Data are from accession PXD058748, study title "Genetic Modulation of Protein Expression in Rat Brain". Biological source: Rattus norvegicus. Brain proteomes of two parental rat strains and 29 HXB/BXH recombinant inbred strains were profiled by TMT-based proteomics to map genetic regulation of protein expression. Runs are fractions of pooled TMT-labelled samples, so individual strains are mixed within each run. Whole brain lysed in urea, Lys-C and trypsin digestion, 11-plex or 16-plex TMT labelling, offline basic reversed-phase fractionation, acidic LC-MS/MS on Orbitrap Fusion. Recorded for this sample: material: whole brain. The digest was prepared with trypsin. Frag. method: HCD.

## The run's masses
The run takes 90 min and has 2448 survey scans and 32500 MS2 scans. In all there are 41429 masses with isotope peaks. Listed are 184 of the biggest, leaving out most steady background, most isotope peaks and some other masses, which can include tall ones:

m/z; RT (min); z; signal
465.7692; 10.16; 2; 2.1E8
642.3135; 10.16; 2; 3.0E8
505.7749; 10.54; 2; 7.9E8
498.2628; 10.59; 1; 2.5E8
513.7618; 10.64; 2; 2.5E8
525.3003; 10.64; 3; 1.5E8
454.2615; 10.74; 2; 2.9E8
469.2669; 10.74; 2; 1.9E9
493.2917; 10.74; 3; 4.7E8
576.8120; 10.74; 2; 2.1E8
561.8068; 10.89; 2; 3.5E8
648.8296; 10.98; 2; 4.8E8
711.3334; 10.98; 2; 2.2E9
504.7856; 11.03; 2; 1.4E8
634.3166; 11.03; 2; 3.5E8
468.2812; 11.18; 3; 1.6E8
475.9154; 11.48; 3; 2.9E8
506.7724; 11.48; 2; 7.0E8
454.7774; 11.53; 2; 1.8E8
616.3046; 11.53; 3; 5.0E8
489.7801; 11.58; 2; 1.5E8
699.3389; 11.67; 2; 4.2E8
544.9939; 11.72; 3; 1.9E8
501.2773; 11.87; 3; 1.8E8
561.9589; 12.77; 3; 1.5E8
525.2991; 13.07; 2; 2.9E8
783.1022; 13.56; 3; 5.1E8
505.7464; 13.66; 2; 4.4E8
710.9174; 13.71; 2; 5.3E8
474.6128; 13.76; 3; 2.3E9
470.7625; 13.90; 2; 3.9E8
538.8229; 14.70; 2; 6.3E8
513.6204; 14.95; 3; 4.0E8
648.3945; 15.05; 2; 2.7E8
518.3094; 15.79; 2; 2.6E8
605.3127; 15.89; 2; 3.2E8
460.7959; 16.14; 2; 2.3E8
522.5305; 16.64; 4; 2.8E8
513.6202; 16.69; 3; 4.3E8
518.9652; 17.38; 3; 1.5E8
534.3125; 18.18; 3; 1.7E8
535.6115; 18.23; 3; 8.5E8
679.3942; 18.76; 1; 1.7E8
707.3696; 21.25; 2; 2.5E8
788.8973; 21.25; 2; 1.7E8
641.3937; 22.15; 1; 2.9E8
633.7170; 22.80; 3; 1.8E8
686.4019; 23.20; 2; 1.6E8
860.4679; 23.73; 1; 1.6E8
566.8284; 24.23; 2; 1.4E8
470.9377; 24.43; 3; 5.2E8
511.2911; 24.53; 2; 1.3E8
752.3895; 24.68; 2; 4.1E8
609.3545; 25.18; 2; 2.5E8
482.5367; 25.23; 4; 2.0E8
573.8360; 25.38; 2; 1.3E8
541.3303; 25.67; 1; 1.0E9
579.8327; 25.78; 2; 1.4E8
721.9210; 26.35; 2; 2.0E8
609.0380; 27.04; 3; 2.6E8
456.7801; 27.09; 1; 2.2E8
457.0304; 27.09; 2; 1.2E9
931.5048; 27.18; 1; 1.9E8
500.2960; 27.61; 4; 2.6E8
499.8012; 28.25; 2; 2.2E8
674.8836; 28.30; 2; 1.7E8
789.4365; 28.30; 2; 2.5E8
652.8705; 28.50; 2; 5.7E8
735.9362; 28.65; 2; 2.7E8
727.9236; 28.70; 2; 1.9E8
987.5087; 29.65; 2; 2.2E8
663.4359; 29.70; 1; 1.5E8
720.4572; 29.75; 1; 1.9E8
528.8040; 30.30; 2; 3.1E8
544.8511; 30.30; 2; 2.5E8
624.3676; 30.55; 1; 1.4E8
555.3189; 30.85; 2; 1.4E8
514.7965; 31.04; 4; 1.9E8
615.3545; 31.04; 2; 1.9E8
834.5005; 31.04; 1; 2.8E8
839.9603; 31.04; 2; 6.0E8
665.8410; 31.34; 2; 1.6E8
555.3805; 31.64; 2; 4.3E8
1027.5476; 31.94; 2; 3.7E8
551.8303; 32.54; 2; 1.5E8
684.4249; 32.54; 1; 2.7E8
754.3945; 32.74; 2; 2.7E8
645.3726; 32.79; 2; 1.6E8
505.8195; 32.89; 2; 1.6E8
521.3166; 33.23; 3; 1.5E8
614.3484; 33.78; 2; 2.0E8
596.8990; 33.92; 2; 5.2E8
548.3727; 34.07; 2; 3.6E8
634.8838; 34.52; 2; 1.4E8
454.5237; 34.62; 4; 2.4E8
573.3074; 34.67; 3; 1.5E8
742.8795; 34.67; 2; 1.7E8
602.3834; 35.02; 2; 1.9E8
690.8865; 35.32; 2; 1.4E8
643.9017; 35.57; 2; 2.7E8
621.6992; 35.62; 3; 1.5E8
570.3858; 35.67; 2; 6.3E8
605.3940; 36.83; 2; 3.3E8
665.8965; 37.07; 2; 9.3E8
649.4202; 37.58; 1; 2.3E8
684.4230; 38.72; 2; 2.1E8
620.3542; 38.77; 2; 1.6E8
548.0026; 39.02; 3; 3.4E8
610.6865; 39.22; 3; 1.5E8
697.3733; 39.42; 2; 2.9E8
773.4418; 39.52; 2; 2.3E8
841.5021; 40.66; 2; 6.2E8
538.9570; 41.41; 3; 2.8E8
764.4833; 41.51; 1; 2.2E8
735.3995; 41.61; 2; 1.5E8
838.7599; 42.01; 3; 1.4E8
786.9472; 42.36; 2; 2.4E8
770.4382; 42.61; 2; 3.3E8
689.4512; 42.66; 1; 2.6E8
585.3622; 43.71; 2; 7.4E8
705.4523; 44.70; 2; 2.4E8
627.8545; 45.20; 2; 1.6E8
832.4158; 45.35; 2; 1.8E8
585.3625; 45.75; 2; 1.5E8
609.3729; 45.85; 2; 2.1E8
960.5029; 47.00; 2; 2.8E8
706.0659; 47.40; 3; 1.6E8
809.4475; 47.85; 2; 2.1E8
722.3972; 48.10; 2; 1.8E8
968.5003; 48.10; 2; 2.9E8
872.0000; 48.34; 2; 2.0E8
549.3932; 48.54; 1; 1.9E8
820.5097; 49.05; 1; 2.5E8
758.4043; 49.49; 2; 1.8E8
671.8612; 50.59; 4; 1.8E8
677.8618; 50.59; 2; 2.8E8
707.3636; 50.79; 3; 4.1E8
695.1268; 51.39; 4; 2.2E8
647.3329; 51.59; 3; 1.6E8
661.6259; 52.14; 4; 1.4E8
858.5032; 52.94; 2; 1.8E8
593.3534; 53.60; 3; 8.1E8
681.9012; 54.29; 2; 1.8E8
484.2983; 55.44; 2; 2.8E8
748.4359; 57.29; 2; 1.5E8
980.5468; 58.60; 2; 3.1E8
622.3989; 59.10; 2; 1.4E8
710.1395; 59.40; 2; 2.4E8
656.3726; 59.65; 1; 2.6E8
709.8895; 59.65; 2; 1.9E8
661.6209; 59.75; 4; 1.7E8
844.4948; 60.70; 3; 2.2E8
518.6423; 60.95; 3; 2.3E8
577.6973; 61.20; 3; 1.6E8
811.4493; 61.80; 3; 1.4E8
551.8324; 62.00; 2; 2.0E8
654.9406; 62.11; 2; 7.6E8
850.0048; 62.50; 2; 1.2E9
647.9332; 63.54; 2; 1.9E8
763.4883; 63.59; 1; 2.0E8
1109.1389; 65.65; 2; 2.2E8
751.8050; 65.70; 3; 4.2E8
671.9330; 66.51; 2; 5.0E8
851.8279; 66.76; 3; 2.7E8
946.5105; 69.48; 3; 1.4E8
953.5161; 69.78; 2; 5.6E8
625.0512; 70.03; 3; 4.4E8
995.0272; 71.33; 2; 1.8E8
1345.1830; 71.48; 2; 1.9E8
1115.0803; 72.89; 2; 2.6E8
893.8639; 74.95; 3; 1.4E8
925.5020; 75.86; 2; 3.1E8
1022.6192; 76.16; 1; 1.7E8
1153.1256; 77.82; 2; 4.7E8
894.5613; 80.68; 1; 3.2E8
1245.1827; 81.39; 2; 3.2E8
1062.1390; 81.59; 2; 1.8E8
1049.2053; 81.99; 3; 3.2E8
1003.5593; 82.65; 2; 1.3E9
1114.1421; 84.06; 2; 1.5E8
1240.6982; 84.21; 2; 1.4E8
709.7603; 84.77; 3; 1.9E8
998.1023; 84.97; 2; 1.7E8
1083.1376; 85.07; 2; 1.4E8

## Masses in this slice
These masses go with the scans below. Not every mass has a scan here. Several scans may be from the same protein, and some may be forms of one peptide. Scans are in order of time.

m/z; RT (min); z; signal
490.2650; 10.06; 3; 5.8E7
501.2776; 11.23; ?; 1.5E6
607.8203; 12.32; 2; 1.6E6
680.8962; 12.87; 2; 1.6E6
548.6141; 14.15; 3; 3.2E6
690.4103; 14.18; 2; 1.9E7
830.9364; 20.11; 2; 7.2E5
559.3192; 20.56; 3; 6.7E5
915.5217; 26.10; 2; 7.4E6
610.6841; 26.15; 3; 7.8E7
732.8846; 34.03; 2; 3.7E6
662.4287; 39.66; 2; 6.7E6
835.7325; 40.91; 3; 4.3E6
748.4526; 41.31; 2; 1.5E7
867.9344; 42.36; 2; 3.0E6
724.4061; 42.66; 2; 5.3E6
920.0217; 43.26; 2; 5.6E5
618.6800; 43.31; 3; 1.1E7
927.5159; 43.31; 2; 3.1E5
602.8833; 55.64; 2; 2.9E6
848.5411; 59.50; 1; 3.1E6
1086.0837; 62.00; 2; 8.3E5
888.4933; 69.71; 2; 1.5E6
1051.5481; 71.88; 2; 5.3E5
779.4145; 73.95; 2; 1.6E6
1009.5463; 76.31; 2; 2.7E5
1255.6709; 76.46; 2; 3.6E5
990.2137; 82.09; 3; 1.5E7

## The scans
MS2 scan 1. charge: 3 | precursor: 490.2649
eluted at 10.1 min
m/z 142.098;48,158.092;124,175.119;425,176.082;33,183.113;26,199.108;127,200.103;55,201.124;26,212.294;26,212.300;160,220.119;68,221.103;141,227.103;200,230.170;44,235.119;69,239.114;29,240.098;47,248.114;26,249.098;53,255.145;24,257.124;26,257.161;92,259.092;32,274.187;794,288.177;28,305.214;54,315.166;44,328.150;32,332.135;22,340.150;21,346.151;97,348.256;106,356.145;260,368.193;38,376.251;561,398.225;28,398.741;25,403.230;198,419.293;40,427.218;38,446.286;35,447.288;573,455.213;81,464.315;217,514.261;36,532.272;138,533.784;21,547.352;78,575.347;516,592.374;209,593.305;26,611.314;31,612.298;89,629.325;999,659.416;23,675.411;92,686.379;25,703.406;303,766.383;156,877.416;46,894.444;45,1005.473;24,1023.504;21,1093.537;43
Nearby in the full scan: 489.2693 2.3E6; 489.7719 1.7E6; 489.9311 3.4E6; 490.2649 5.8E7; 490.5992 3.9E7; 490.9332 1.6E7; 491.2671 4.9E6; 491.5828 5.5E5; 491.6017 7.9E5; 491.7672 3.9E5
What it could be:
* [TMTpro]-AAQQHPEEVR | 99%
Annotation: 629.325: y5; 274.187: y2; 447.288: b2; 376.251: b1; 575.347: b3; 175.119: y1; 703.406: b4; 356.145: internal PEE; 227.103: internal PE; 403.230: y3; 766.383: y6; 532.272: y4; 199.108: internal PE-CO; 158.092: y1-NH3; 348.256: a1; 257.161: y2-NH3; 675.411: a4; 612.298: y5-NH3; 455.213: internal PEEV; 547.352: a3; 235.119: internal HP; 200.103: internal AQ; 305.214: whole tag; 877.416: y7-NH3; 894.444: y7; 315.166: y5++; 1093.537: y9; 419.293: a2; 514.261: y4-H2O; 259.092: internal EE; 611.314: y5-H2O; 257.124: internal QQ; 686.379: b4-NH3; 1005.473: y8-NH3; 533.784: b7++

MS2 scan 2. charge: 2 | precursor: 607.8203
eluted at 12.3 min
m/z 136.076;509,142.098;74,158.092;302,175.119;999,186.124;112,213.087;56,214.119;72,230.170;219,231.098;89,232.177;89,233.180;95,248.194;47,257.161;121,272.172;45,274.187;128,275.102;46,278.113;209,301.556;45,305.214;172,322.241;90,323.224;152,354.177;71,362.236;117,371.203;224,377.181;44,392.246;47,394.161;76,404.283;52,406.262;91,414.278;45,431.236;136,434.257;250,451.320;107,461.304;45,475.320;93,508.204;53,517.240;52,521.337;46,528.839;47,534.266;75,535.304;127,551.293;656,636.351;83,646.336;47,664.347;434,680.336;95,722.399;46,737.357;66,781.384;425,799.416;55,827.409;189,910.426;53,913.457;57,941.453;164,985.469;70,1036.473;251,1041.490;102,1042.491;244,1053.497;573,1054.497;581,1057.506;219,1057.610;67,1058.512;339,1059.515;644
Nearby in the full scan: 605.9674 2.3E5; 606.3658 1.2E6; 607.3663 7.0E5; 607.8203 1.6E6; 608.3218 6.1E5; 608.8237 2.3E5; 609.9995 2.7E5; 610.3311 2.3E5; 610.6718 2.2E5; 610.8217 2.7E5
What it could be:
* [TMTpro]-ETEYNVR | 99%
Annotation: 175.119: y1; 551.293: y4; 136.076: Y immonium; 664.347: b3; 781.384: y6; 158.092: y1-NH3; 434.257: b1; 371.203: y3-NH3; 278.113: internal YN; 827.409: b4; 305.214: whole tag; 941.453: b5; 274.187: y2; 535.304: b2; 257.161: y2-NH3; 186.124: internal NV-CO; 680.336: y5; 406.262: a1; 231.098: internal TE; 636.351: a3; 394.161: internal TEY; 534.266: y4-NH3; 214.119: internal NV; 913.457: a5; 213.087: internal TE-H2O; 799.416: a4; 508.204: internal TEYN; 646.336: b3-H2O; 377.181: internal YNV

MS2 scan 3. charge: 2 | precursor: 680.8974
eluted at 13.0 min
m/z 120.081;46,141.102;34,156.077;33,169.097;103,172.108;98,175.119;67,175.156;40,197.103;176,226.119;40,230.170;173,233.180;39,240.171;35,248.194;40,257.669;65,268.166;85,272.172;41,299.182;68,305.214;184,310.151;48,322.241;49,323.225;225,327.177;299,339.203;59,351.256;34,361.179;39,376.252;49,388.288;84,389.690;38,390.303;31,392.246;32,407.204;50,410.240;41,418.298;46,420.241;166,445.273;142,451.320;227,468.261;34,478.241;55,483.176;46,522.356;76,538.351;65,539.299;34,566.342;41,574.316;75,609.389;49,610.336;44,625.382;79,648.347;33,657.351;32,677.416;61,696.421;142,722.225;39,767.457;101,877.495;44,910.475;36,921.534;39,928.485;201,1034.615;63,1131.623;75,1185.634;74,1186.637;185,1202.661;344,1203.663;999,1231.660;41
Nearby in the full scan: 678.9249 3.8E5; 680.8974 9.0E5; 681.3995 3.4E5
What it could be:
* [Acetyl]-AGRPAVAASSK[TMTpro] | 99%
Annotation: 327.177: b3; 451.320: y1; 305.214: whole tag; 696.421: y4; 767.457: y5; 268.166: internal PAV; 625.382: y3; 299.182: a3; 538.351: y2; 1034.615: y8; 339.203: internal PAVA; 478.241: b5-NH3; 407.204: b4-NH3; 310.151: b3-NH3; 410.240: internal PAVAA; 910.475: b10; 648.347: b7-NH3

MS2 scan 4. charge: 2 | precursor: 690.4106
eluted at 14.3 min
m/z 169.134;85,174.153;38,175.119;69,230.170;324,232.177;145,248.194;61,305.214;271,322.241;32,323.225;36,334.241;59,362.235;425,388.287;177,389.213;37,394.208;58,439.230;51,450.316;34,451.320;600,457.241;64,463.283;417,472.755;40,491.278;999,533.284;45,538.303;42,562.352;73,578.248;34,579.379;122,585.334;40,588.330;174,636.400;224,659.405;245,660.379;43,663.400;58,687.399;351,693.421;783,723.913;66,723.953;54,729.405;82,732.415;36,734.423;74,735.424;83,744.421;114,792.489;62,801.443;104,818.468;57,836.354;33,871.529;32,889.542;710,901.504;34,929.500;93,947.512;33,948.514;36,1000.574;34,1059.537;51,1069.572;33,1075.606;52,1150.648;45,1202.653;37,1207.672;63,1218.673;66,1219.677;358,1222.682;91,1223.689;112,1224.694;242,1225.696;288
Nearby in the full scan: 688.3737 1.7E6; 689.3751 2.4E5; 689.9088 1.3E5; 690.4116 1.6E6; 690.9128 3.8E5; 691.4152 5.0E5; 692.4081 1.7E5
What it could be:
* [TMTpro]-GEPVGGQK[TMTpro] | 99%
Annotation: 491.278: b2; 693.421: y4; 889.542: y6; 451.320: y1; 362.235: b1; 463.283: a2; 687.399: b4; 305.214: whole tag; 659.405: a4; 636.400: y3; 588.330: b3; 579.379: y2; 744.421: b5; 801.443: b6; 929.500: b7; 562.352: y2-NH3; 792.489: y5; 334.241: a1; 439.230: internal PVGGQ; 901.504: a7; 1000.574: y7-H2O

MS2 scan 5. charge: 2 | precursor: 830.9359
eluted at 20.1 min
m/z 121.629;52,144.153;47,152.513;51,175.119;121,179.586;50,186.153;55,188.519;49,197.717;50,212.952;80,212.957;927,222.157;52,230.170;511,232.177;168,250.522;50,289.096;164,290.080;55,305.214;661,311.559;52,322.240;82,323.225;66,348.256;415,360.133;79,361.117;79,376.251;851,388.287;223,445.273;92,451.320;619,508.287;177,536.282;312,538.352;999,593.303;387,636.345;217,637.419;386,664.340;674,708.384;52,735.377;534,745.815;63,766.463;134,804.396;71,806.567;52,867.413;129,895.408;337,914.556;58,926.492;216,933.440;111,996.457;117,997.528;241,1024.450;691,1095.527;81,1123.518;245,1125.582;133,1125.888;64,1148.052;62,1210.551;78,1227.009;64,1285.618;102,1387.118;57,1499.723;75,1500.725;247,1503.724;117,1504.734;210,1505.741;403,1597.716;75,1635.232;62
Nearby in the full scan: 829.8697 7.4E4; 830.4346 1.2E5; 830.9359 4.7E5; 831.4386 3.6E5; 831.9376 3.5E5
What it could be:
* [TMTpro]-AC[Carbamidomethyl]GAAC[Carbamidomethyl]EVSK[TMTpro] | 99%
Annotation: 538.352: y2; 376.251: b1; 1024.450: b7; 664.340: b4; 305.214: whole tag; 451.320: y1; 735.377: b5; 348.256: a1; 593.303: b3; 637.419: y3; 895.408: b6; 536.282: b2; 1123.518: b8; 997.528: y6; 636.345: a4; 926.492: y5; 508.287: a2; 289.096: internal C[Carbamidomethyl]GA; 766.463: y4; 1125.582: y8; 867.413: a6; 996.457: a7; 1285.618: y9; 1095.527: a8; 360.133: internal C[Carbamidomethyl]GAA; 361.117: internal AC[Carbamidomethyl]E; 1210.551: b9; 290.080: internal C[Carbamidomethyl]E

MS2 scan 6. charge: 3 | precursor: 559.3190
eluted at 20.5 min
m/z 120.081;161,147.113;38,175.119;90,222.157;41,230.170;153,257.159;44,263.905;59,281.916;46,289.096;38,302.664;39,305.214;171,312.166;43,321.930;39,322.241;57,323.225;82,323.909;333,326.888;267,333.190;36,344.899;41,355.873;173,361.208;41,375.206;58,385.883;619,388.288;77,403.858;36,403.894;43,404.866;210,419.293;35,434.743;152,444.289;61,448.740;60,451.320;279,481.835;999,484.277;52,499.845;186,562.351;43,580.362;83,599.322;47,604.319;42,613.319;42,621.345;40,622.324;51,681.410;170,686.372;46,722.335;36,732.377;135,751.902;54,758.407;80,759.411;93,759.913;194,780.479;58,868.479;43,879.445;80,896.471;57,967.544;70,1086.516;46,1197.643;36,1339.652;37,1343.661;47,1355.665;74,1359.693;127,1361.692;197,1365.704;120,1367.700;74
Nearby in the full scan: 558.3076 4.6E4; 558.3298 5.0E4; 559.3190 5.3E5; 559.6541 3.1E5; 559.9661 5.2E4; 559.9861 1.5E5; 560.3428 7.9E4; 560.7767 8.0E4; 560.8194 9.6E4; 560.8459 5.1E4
What it could be:
* [TMTpro]-RC[Carbamidomethyl]QFVTEK[TMTpro] | 99%
Annotation: 451.320: y1; 305.214: whole tag; 681.410: y3; 120.081: F immonium; 732.377: b3-NH3; 580.362: y2; 879.445: b4-NH3; 448.740: b4++; 780.479: y4; 375.206: b3++; 896.471: b4; 868.479: a4; 562.351: y2-H2O; 613.319: b7++; 604.319: b2-NH3; 621.345: b2; 302.664: b2-NH3++

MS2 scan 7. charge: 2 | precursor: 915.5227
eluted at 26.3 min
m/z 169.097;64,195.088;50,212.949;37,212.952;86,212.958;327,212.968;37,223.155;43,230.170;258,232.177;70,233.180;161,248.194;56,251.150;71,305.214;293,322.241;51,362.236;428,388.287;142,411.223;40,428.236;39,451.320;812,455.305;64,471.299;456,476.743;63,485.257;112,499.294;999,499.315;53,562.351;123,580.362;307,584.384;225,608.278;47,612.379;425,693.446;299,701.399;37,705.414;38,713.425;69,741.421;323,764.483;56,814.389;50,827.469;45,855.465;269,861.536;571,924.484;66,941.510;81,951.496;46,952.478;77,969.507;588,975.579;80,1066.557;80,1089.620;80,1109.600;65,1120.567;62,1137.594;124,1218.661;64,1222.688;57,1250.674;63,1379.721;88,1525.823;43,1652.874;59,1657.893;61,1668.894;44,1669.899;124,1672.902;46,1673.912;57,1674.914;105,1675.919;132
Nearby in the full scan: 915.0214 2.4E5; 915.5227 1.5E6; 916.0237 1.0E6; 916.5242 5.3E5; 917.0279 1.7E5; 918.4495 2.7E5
What it could be:
* [TMTpro]-GHLENNPALEK[TMTpro] | 99%
Annotation: 499.294: b2; 451.320: y1; 969.507: b6; 861.536: y5; 471.299: a2; 362.236: b1; 612.379: b3; 741.421: b4; 580.362: y2; 693.446: y3; 305.214: whole tag; 855.465: b5; 584.384: a3; 1137.594: b8; 562.351: y2-H2O; 485.257: b6++; 1379.721: b10; 941.510: a6; 975.579: y6; 1066.557: b7; 1089.620: y7; 952.478: b6-NH3; 251.150: internal HL; 713.425: a4; 1109.600: a8; 1218.661: y8; 169.097: internal PA; 476.743: b6-NH3++; 1250.674: b9; 1120.567: b8-NH3; 1222.688: a9; 764.483: y4; 951.496: b6-H2O; 827.469: a5; 223.155: internal HL-CO; 411.223: internal PALE; 428.236: b5++

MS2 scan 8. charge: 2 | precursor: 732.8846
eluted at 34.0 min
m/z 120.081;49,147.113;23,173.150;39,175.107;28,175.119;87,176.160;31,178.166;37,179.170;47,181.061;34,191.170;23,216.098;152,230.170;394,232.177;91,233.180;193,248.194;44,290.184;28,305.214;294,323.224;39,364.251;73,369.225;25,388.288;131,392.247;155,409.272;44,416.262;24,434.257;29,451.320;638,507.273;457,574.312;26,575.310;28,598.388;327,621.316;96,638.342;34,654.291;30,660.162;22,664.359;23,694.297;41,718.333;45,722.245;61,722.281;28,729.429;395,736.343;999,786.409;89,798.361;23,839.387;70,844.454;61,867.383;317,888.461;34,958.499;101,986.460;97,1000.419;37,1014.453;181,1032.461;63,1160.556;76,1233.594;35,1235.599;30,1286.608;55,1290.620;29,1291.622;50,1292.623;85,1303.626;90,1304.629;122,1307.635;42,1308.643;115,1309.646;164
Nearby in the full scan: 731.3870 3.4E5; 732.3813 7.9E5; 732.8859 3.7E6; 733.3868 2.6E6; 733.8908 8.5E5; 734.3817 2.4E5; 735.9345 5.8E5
What it could be:
* [TMTpro]-SDNDMFK[TMTpro] | 99%
Annotation: 736.343: b4; 451.320: y1; 507.273: b2; 729.429: y3; 598.388: y2; 867.383: b5; 305.214: whole tag; 1014.453: b6; 392.247: b1; 958.499: y5; 986.460: a6; 621.316: b3; 364.251: a1; 839.387: a5; 844.454: y4; 120.081: F immonium; 718.333: b4-H2O

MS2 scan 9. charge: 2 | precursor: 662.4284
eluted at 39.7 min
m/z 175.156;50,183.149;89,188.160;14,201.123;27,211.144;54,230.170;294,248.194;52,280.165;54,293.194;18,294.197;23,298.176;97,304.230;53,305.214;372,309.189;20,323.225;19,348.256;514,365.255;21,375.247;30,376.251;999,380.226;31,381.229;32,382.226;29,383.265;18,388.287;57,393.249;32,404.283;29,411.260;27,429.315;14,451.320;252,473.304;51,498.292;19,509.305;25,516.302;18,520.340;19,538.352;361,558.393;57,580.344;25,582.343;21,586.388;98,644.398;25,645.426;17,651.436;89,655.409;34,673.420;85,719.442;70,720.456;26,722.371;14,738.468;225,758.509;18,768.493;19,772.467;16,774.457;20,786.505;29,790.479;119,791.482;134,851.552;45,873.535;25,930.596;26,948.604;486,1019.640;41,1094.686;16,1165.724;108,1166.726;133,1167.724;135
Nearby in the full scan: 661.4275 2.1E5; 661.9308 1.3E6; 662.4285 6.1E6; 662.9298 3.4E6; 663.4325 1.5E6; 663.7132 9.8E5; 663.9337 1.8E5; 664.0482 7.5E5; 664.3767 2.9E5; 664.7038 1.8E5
What it could be:
* [TMTpro]-APISLSK[TMTpro] | 75%
* [TMTpro]-APLSISK[TMTpro] | 20%
Annotation for the first candidate: 376.251: b1; 348.256: a1; 948.604: y6; 305.214: whole tag; 538.352: y2; 451.320: y1; 738.468: y4; 586.388: b3; 298.176: internal PIS; 651.436: y3; 183.149: internal PI-CO; 673.420: b4; 558.393: a3; 280.165: internal PIS-H2O; 211.144: internal PI; 473.304: b2; 851.552: y5; 655.409: b4-H2O; 786.505: b5; 411.260: internal PISL; 201.123: internal IS; 930.596: y6-H2O; 720.456: y4-H2O; 873.535: b6; 520.340: y2-H2O; 498.292: internal PISLS; 768.493: b5-H2O; 758.509: a5; 645.426: a4

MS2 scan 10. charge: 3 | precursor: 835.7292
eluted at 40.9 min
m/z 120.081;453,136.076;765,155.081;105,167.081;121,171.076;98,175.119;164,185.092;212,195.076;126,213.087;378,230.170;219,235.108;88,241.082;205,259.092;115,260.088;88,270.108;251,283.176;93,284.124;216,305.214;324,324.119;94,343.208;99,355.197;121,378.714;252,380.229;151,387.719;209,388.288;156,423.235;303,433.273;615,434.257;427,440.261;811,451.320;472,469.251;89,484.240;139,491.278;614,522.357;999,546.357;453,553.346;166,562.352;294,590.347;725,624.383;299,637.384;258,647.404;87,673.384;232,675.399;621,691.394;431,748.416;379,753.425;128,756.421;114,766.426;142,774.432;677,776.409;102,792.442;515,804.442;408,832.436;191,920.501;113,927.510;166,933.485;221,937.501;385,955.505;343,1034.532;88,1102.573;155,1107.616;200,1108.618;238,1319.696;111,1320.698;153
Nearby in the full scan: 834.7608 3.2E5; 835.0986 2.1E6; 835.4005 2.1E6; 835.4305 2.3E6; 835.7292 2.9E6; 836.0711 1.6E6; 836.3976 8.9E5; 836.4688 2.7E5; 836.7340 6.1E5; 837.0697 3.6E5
What it could be:
* [TMTpro]-EGVTTYFSGDC[Carbamidomethyl]AM[Oxidation]EDAK[TMTpro] | 99%
Annotation: 522.357: y2; 136.076: Y immonium; 590.347: b3; 774.432: b5-H2O; 491.278: b2; 792.442: b5; 451.320: y1; 120.081: F immonium; 691.394: b4; 434.257: b1; 937.501: b6-H2O; 748.416: y4-H2O; 955.505: b6; 305.214: whole tag; 562.352: a3; 637.384: y3; 673.384: b4-H2O; 927.510: a6; 1102.573: b7; 766.426: y4; 484.240: y6-NH3++; 920.501: y6-CH4SO; 260.088: internal SGD; 235.108: internal FS

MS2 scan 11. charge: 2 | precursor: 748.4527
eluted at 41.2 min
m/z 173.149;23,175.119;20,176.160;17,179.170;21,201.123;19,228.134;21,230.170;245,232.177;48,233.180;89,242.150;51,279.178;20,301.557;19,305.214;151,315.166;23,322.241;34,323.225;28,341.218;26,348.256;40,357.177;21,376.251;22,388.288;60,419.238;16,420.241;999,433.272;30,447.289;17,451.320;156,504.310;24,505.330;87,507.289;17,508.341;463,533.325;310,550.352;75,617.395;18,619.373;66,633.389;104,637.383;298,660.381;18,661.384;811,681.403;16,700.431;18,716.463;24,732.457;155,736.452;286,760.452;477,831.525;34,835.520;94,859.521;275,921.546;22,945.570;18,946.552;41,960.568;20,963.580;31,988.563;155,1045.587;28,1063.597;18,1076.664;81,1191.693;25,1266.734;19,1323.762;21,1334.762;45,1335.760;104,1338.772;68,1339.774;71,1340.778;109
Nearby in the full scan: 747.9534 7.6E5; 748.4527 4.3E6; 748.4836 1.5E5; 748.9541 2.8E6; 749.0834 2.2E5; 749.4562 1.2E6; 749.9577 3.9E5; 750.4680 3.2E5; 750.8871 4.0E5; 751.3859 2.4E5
What it could be:
* [TMTpro]-DIQVVEGK[TMTpro] | 99%
Annotation: 420.241: b1; 661.384: b3; 760.452: b4; 508.341: y2; 533.325: b2; 637.383: y3; 736.452: y4; 859.521: b5; 451.320: y1; 732.457: a4; 988.563: b6; 305.214: whole tag; 633.389: a3; 835.520: y5; 505.330: a2; 1076.664: y7; 619.373: y3-H2O; 242.150: internal IQ; 946.552: y6-NH3; 831.525: a5; 963.580: y6; 1045.587: b7; 341.218: internal IQV; 228.134: internal QV; 960.568: a6; 945.570: y6-H2O

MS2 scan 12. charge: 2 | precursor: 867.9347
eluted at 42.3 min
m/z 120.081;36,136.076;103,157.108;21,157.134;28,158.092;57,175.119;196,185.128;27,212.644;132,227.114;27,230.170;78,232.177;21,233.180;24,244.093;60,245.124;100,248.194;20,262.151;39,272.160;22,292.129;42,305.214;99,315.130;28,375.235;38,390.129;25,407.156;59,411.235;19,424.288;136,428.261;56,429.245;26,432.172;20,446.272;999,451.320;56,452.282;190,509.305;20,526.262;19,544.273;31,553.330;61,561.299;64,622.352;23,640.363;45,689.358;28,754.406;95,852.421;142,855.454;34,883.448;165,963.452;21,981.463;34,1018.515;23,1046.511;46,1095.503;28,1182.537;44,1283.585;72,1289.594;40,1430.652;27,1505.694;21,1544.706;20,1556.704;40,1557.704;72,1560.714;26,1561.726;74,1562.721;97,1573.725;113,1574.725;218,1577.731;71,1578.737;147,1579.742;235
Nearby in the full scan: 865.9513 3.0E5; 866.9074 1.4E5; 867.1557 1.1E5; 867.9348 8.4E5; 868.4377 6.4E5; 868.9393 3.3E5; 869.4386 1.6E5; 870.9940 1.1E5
What it could be:
* [TMTpro]-FTSNEYQDALSR | 99%
Annotation: 446.272: y4; 175.119: y1; 452.282: b1; 883.448: b5; 852.421: y7; 424.288: a1; 136.076: Y immonium; 245.124: y2-NH3; 305.214: whole tag; 754.406: b4; 1283.585: y11; 561.299: y5; 553.330: b2; 244.093: internal NE; 407.156: internal NEY; 158.092: y1-NH3; 428.261: y4-H2O; 1046.511: b6; 640.363: b3; 1182.537: y10; 292.129: internal YQ; 1289.594: b8; 262.151: y2; 375.235: y3; 120.081: F immonium; 981.463: y8; 855.454: a5; 544.273: y5-NH3; 1095.503: y9; 689.358: y6; 315.130: internal QDA; 157.134: internal AL-CO; 185.128: internal AL; 429.245: y4-NH3; 622.352: b3-H2O; 1018.515: a6; 272.160: internal ALS; 963.452: y8-H2O; 157.108: y1-H2O; 432.172: internal TSNE

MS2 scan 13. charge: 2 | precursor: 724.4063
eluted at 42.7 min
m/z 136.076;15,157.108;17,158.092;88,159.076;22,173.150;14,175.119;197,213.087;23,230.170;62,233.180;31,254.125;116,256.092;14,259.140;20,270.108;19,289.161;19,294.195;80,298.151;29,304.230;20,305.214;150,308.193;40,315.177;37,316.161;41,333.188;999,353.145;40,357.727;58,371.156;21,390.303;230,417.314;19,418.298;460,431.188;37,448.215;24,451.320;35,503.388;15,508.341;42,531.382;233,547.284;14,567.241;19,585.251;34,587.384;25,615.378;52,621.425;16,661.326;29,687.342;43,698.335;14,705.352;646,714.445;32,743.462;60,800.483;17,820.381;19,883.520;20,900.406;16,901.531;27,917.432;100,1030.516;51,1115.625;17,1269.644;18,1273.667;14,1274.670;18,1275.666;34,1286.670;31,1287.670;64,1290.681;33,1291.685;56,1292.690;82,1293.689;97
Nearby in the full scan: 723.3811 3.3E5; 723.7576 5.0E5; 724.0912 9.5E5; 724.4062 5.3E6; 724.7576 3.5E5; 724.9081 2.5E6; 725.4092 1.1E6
What it could be:
* [TMTpro]-ILPDGTVDGTR | 99%
Annotation: 333.188: y3; 705.352: y7; 418.298: b1; 531.382: b2; 390.303: a1; 175.119: y1; 305.214: whole tag; 917.432: y9; 158.092: y1-NH3; 743.462: b4; 1030.516: y10; 687.342: y7-H2O; 316.161: y3-NH3; 315.177: y3-H2O; 431.188: y4-NH3; 585.251: internal PDGTVD; 901.531: b6; 448.215: y4; 213.087: internal PD; 159.076: internal GT; 371.156: internal PDGT; 883.520: b6-H2O; 259.140: y2-NH3; 270.108: internal PDG; 820.381: y8; 800.483: b5; 157.108: y1-H2O; 1115.625: b8; 900.406: y9-NH3; 503.388: a2; 547.284: y5

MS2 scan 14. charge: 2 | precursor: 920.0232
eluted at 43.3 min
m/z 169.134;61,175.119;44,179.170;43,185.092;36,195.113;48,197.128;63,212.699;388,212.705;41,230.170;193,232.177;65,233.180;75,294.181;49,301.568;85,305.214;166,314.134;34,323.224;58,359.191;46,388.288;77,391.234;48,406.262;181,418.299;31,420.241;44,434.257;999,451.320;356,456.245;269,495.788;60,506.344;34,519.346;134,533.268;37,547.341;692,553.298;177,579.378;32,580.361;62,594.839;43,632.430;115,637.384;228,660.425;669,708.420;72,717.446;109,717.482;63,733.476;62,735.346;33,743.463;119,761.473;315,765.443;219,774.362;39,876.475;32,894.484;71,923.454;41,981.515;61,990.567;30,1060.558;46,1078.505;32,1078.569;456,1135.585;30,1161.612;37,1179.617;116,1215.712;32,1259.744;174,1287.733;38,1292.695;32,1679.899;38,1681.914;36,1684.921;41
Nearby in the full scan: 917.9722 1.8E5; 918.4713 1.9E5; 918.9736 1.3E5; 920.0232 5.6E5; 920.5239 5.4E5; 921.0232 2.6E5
What it could be:
* [TMTpro]-ELLTPSEGAGEK[TMTpro] | 99%
Annotation: 434.257: b1; 547.341: b2; 660.425: b3; 1078.569: y8; 451.320: y1; 761.473: b4; 637.384: y3; 765.443: y5; 406.262: a1; 305.214: whole tag; 519.346: a2; 743.463: b4-H2O; 1179.617: y9; 632.430: a3; 708.420: y4; 894.484: y6; 733.476: a4; 580.361: y2; 981.515: y7; 1060.558: y8-H2O; 1161.612: y9-H2O; 185.092: internal PS; 314.134: internal PSE; 1292.695: y10; 876.475: y6-H2O

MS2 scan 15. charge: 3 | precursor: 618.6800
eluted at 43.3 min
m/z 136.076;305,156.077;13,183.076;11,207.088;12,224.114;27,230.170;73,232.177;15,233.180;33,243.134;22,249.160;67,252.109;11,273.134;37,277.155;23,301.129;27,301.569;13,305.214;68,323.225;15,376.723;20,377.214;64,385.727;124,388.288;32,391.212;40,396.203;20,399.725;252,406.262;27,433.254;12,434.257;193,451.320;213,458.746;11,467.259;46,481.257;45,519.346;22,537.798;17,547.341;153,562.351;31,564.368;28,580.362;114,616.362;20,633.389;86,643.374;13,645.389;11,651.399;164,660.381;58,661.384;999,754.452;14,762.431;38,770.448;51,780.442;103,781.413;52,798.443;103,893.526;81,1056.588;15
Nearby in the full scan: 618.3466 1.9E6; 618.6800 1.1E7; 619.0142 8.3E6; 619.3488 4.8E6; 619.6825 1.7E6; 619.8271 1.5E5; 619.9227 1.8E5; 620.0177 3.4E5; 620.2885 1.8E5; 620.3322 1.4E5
What it could be:
* [TMTpro]-ELNHYLEAEK[TMTpro] | 99%
Annotation: 661.384: b3; 136.076: Y immonium; 399.725: b4++; 451.320: y1; 434.257: b1; 651.399: y3; 547.341: b2; 580.362: y2; 780.442: y4; 798.443: b4; 633.389: a3; 893.526: y5; 305.214: whole tag; 249.160: internal YL-CO; 781.413: b4-NH3; 770.448: a4; 481.257: b5++; 391.212: b4-NH3++; 762.431: y4-H2O; 273.134: internal HY-CO; 562.351: y2-H2O; 224.114: internal NH-CO; 406.262: a1; 301.129: internal HY; 277.155: internal YL; 519.346: a2; 243.134: internal LE; 537.798: b6++; 1056.588: y6; 643.374: b3-H2O; 252.109: internal NH

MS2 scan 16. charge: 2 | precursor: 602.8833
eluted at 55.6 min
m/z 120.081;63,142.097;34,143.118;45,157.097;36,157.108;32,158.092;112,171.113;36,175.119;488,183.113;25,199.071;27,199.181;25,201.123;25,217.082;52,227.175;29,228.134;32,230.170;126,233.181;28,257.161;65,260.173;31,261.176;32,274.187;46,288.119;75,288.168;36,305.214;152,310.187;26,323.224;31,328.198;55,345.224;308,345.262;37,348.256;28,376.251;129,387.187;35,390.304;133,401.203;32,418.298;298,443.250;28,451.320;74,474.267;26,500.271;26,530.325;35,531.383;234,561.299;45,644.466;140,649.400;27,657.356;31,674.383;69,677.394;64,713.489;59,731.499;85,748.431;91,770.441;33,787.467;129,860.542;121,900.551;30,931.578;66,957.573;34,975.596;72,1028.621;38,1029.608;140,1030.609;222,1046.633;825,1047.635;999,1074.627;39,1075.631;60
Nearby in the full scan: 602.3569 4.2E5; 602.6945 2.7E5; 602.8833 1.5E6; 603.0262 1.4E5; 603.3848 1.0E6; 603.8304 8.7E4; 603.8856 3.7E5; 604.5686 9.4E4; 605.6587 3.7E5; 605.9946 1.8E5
What it could be:
* [TMTpro]-ILLSEAVR | 99%
Annotation: 175.119: y1; 345.224: y3; 418.298: b1; 531.383: b2; 305.214: whole tag; 644.466: b3; 390.304: a1; 787.467: y7; 860.542: b5; 158.092: y1-NH3; 731.499: b4; 288.119: internal SEA; 674.383: y6; 931.578: b6; 257.161: y2-NH3; 713.489: b4-H2O; 328.198: y3-NH3; 274.187: y2; 561.299: y5; 387.187: internal SEAV; 770.441: y7-NH3; 401.203: internal LSEA; 157.108: y1-H2O; 657.356: y6-NH3; 443.250: internal LLSE; 474.267: y4

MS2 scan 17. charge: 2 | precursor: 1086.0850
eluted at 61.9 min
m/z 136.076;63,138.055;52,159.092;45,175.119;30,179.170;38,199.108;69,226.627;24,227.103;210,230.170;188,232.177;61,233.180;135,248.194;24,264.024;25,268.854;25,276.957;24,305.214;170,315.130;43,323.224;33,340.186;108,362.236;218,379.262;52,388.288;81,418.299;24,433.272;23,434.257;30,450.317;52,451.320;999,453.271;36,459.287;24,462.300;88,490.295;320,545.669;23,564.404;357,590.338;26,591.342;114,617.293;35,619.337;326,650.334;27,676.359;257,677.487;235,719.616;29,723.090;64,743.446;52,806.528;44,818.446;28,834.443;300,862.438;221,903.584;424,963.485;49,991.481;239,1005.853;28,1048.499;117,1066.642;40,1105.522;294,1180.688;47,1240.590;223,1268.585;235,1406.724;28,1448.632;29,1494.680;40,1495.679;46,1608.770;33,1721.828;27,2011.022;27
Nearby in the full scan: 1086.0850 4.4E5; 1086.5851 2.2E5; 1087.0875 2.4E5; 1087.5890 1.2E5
What it could be:
* [TMTpro]-GQEGWEGGYPEIIK[TMTpro] | 99%
Annotation: 451.320: y1; 903.584: y5; 564.404: y2; 619.337: b3; 490.295: b2; 834.443: a5; 1105.522: b8; 676.359: b4; 991.481: b6; 1268.585: b9; 677.487: y3; 1240.590: a9; 862.438: b5; 362.236: b1; 227.103: internal PE; 305.214: whole tag; 1048.499: b7; 591.342: a3; 340.186: internal PEI; 462.300: a2; 199.108: internal PE-CO; 136.076: Y immonium; 963.485: a6; 1180.688: y8; 1495.679: b11 M+1; 159.092: W immonium; 806.528: y4; 315.130: internal QEG; 1066.642: y6; 1494.680: b11; 453.271: internal PEII

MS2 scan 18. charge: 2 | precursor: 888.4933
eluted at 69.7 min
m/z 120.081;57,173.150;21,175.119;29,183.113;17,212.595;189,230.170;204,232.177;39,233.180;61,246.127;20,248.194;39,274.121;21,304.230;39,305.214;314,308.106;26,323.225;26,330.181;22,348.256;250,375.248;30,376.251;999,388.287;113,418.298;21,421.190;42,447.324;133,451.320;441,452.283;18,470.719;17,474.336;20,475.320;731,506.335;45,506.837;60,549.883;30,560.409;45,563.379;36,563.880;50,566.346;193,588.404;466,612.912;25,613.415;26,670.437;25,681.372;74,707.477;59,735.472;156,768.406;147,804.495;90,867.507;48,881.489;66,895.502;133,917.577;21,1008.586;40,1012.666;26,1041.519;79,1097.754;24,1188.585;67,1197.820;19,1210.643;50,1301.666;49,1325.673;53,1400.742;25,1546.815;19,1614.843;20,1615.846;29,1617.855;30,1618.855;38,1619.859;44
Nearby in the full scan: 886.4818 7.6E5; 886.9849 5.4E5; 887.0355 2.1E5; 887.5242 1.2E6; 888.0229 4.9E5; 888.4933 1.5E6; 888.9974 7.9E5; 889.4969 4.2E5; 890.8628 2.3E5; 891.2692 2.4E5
What it could be:
* [TMTpro]-AVLFC[Carbamidomethyl]LSDDK[TMTpro] | 99%
Annotation: 376.251: b1; 475.320: b2; 588.404: b3; 451.320: y1; 305.214: whole tag; 348.256: a1; 566.346: y2; 735.472: b4; 768.406: y4; 447.324: a2; 895.502: b5; 1041.519: y6; 681.372: y3; 1188.585: y7; 881.489: y5; 707.477: a4; 120.081: F immonium; 1325.673: b9; 1210.643: b8; 1301.666: y8; 867.507: a5; 560.409: a3; 421.190: internal LFC[Carbamidomethyl]; 1008.586: b6; 308.106: internal FC[Carbamidomethyl]; 1400.742: y9; 274.121: internal C[Carbamidomethyl]L; 246.127: internal C[Carbamidomethyl]L-CO

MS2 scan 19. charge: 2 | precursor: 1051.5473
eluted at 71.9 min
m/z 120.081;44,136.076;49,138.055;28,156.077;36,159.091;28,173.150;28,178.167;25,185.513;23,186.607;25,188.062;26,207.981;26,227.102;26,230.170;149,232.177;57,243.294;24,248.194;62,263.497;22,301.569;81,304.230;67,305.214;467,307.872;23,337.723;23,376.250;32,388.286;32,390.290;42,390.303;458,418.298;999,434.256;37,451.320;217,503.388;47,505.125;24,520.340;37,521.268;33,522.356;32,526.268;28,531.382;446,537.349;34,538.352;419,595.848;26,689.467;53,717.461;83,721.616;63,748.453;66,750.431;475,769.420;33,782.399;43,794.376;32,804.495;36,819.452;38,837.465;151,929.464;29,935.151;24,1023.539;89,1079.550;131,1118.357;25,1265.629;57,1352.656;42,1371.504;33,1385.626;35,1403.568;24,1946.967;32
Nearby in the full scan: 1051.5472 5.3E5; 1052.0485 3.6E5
What it could be:
* [TMTpro]-IIWSC[Carbamidomethyl]DWSPDSK[TMTpro] | 99%
Annotation: 418.298: b1; 750.431: y4; 305.214: whole tag; 390.303: a1; 531.382: b2; 538.352: y2; 451.320: y1; 837.465: y5; 1079.550: b6; 1023.539: y6; 717.461: b3; 1265.629: b7; 689.467: a3; 503.388: a2; 1352.656: b8; 819.452: y5-H2O; 520.340: y2-H2O; 804.495: b4; 1385.626: y9; 159.091: W immonium

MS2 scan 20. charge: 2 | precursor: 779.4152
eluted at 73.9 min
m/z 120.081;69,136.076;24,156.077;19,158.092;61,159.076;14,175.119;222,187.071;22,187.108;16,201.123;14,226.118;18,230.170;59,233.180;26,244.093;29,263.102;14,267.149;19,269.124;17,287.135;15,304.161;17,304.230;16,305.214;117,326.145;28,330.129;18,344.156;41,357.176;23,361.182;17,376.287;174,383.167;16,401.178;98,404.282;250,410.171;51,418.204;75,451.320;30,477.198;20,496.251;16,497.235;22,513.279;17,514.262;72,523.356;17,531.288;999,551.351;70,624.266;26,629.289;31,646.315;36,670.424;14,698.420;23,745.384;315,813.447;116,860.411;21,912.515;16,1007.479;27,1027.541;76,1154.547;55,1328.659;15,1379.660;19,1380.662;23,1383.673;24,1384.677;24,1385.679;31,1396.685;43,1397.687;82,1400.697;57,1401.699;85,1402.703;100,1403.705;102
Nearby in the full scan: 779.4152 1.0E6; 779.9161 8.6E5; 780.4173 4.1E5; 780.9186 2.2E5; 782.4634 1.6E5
What it could be:
* [TMTpro]-VFFDVDIGGER | 99%
Annotation: 531.288: y5; 745.384: y7; 404.282: b1; 175.119: y1; 376.287: a1; 305.214: whole tag; 813.447: b4; 401.178: y4-NH3; 1027.541: b6; 418.204: y4; 514.262: y5-NH3; 551.351: b2; 120.081: F immonium; 158.092: y1-NH3; 1154.547: y10; 410.171: internal FFD; 344.156: y3-NH3; 646.315: y6; 629.289: y6-NH3; 244.093: internal GGE; 1007.479: y9; 698.420: b3; 357.176: internal IGGE; 187.071: internal GE; 860.411: y8; 477.198: internal FDVD; 330.129: internal DVD; 304.161: y2; 523.356: a2; 513.279: y5-H2O; 361.182: y3; 912.515: b5; 287.135: y2-NH3; 263.102: internal FD; 159.076: internal GE-CO; 670.424: a3

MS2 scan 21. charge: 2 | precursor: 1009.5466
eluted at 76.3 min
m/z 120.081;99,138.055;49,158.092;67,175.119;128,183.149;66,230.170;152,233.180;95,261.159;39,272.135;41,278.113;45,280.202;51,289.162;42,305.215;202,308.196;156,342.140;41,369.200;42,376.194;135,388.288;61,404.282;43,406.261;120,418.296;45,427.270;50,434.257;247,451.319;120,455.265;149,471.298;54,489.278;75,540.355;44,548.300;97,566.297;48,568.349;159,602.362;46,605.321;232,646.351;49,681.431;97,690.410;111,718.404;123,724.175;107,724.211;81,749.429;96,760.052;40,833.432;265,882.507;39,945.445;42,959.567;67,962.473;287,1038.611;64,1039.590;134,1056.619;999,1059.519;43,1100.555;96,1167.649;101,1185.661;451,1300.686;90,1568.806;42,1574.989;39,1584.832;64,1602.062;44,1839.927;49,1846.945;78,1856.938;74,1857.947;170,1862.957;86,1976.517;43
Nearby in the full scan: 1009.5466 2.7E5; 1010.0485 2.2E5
What it could be:
* [TMTpro]-ENGIDEPPIFLISNR | 99%
Annotation: 1056.619: y9; 1185.661: y10; 962.473: b6; 833.432: b5; 434.257: b1; 605.321: b3; 305.215: whole tag; 568.349: internal PPIFL; 308.196: internal PPI; 455.265: internal PPIF; 376.194: y3; 1039.590: y9-NH3; 175.119: y1; 718.404: b4; 406.261: a1; 690.410: a4; 1167.649: y10-H2O; 120.081: F immonium; 548.300: b2; 681.431: internal PPIFLI; 749.429: y6; 1300.686: y11; 489.278: y4; 959.567: y8; 158.092: y1-NH3; 1584.832: y14; 1038.611: y9-H2O; 471.298: internal PIFL; 602.362: y5; 1059.519: b7; 945.445: b6-NH3; 289.162: y2; 272.135: y2-NH3; 261.159: internal IF

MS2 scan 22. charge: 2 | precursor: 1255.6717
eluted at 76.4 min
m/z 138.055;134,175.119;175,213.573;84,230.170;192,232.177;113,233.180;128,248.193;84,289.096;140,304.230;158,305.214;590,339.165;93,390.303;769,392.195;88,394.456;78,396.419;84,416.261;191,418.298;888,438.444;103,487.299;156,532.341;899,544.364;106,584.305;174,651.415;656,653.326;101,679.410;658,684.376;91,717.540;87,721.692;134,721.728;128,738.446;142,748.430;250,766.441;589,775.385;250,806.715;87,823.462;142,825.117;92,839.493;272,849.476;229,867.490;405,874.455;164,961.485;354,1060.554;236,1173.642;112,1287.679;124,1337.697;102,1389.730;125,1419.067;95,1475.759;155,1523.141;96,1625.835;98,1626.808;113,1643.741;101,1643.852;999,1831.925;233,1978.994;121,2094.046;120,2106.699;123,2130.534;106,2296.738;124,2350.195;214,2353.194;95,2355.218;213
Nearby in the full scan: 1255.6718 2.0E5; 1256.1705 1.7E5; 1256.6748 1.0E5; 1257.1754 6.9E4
What it could be:
* [TMTpro]-LNFSTPASTNIVSVC[Carbamidomethyl]QAAGLR | 99%
Annotation: 1643.852: y16; 532.341: b2; 418.298: b1; 390.303: a1; 679.410: b3; 651.415: a3; 305.214: whole tag; 766.441: b4; 867.490: b5; 961.485: y9; 839.493: a5; 775.385: y7; 748.430: b4-H2O; 1060.554: y10; 1831.925: y18; 849.476: b5-H2O; 416.261: y4; 175.119: y1; 584.305: internal PASTNI; 874.455: y8; 487.299: y5; 1475.759: y14; 738.446: a4; 289.096: internal C[Carbamidomethyl]Q; 1287.679: y12; 1978.994: y19; 1626.808: y16-NH3; 1173.642: y11; 1337.697: b10; 1625.835: y16-H2O

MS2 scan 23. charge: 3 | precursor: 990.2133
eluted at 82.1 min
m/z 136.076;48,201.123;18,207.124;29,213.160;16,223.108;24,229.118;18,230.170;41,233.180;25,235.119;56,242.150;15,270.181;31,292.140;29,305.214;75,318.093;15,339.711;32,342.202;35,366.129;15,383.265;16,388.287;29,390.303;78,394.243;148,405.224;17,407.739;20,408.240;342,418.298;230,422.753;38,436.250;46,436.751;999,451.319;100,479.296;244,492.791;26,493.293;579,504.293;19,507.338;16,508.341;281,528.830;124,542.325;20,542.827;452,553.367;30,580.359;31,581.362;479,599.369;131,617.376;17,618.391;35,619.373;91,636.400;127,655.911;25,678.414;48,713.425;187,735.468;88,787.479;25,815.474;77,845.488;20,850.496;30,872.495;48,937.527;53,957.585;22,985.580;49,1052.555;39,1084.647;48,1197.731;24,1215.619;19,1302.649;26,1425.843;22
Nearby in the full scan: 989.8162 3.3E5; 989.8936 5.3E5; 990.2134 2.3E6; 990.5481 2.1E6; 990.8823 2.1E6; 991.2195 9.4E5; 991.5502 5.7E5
What it could be:
* [TMTpro]-IYPHGLVLLDLQSYDSDVQGK[TMTpro] | 99%
Annotation: 436.751: b5++; 493.293: b6++; 581.362: b2; 542.827: b7++; 408.240: b4++; 508.341: y2; 418.298: b1; 713.425: b10++; 599.369: b8++; 636.400: y3; 451.319: y1; 619.373: y3-NH3; 735.468: y4; 390.303: a1; 815.474: b4; 305.214: whole tag; 235.119: internal PH; 937.527: y6; 985.580: b6; 678.414: b3; 872.495: b5; 1084.647: b7; 136.076: Y immonium; 1052.555: y7; 618.391: y3-H2O; 342.202: internal LLD; 270.181: internal GLV; 553.367: a2; 850.496: y5; 292.140: internal PHG; 207.124: internal PH-CO; 1302.649: y9; 787.479: a4; 655.911: b9++; 1197.731: b8; 1425.843: b10; 957.585: a6; 1215.619: y8; 504.293: internal PHGLV; 201.123: internal LD-CO; 229.118: internal LD; 405.224: internal PHGL; 617.376: internal PHGLVL; 213.160: internal LV; 383.265: internal GLVL; 242.150: internal LQ; 318.093: internal DSD; 366.129: internal SYD

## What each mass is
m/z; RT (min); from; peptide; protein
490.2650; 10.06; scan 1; [TMTpro]-AAQQHPEEVR; Dpp3
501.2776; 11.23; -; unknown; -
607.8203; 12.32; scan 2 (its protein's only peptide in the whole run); [TMTpro]-ETEYNVR; Arg1 (rests on one peptide)
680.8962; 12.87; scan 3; [Acetyl]-AGRPAVAASSK[TMTpro]; Uqcrb
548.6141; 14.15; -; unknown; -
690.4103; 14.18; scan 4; [TMTpro]-GEPVGGQK[TMTpro]; Map1a
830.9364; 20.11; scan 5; [TMTpro]-AC[Carbamidomethyl]GAAC[Carbamidomethyl]EVSK[TMTpro]; Arhgap21
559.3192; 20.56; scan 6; [TMTpro]-RC[Carbamidomethyl]QFVTEK[TMTpro]; Aldoc
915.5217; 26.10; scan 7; [TMTpro]-GHLENNPALEK[TMTpro]; Rplp0
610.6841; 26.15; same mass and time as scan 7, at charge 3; [TMTpro]-GHLENNPALEK[TMTpro]; Rplp0
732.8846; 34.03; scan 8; [TMTpro]-SDNDMFK[TMTpro]; Rabep1
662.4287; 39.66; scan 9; [TMTpro]-APISLSK[TMTpro] (I or L uncertain); Map1a (or a close relative)
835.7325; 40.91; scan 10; [TMTpro]-EGVTTYFSGDC[Carbamidomethyl]AM[Oxidation]EDAK[TMTpro]; Dpp3
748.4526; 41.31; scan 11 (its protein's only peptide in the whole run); [TMTpro]-DIQVVEGK[TMTpro]; Nudcd1 (rests on one peptide)
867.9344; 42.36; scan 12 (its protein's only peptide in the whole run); [TMTpro]-FTSNEYQDALSR; Galns (rests on one peptide)
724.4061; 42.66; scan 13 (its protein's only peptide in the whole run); [TMTpro]-ILPDGTVDGTR; Fgf1 (rests on one peptide)
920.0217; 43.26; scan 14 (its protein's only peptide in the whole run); [TMTpro]-ELLTPSEGAGEK[TMTpro]; Spg11 (rests on one peptide)
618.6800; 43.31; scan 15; [TMTpro]-ELNHYLEAEK[TMTpro]; Rabep1
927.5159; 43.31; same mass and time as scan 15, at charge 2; [TMTpro]-ELNHYLEAEK[TMTpro]; Rabep1
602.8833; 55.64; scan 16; [TMTpro]-ILLSEAVR; Atl1
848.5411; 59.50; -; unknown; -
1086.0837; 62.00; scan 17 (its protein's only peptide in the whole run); [TMTpro]-GQEGWEGGYPEIIK[TMTpro]; Nsun2 (rests on one peptide)
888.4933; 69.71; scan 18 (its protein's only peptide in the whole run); [TMTpro]-AVLFC[Carbamidomethyl]LSDDK[TMTpro]; Cfl2 (rests on one peptide)
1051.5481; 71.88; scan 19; [TMTpro]-IIWSC[Carbamidomethyl]DWSPDSK[TMTpro]; Elp2
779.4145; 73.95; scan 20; [TMTpro]-VFFDVDIGGER; Ppid
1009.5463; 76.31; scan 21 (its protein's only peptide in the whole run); [TMTpro]-ENGIDEPPIFLISNR; Interferon-gamma-inducible GTPase Ifgga1 protein (Q4V797) (rests on one peptide)
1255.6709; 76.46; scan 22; [TMTpro]-LNFSTPASTNIVSVC[Carbamidomethyl]QAAGLR; Pfas
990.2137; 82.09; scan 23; [TMTpro]-IYPHGLVLLDLQSYDSDVQGK[TMTpro]; Sms

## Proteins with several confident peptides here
- Scans 1 and 10: 2 peptides of Dipeptidyl peptidase 3 (Dpp3, O55096). These scans cover residues 132-141 and 166-182 of its 738 residues.
- Scans 4 and 9: 2 peptides of Microtubule-associated protein 1A (Map1a, P34926). These scans cover residues 1626-1633 and 2034-2040 of its 2774 residues. 1 of the peptides could also come from a close relative.
- Scans 8 and 15: 2 peptides of Rab GTPase-binding effector protein 1 (Rabep1, O35550). These scans cover residues 219-228 and 393-399 of its 862 residues.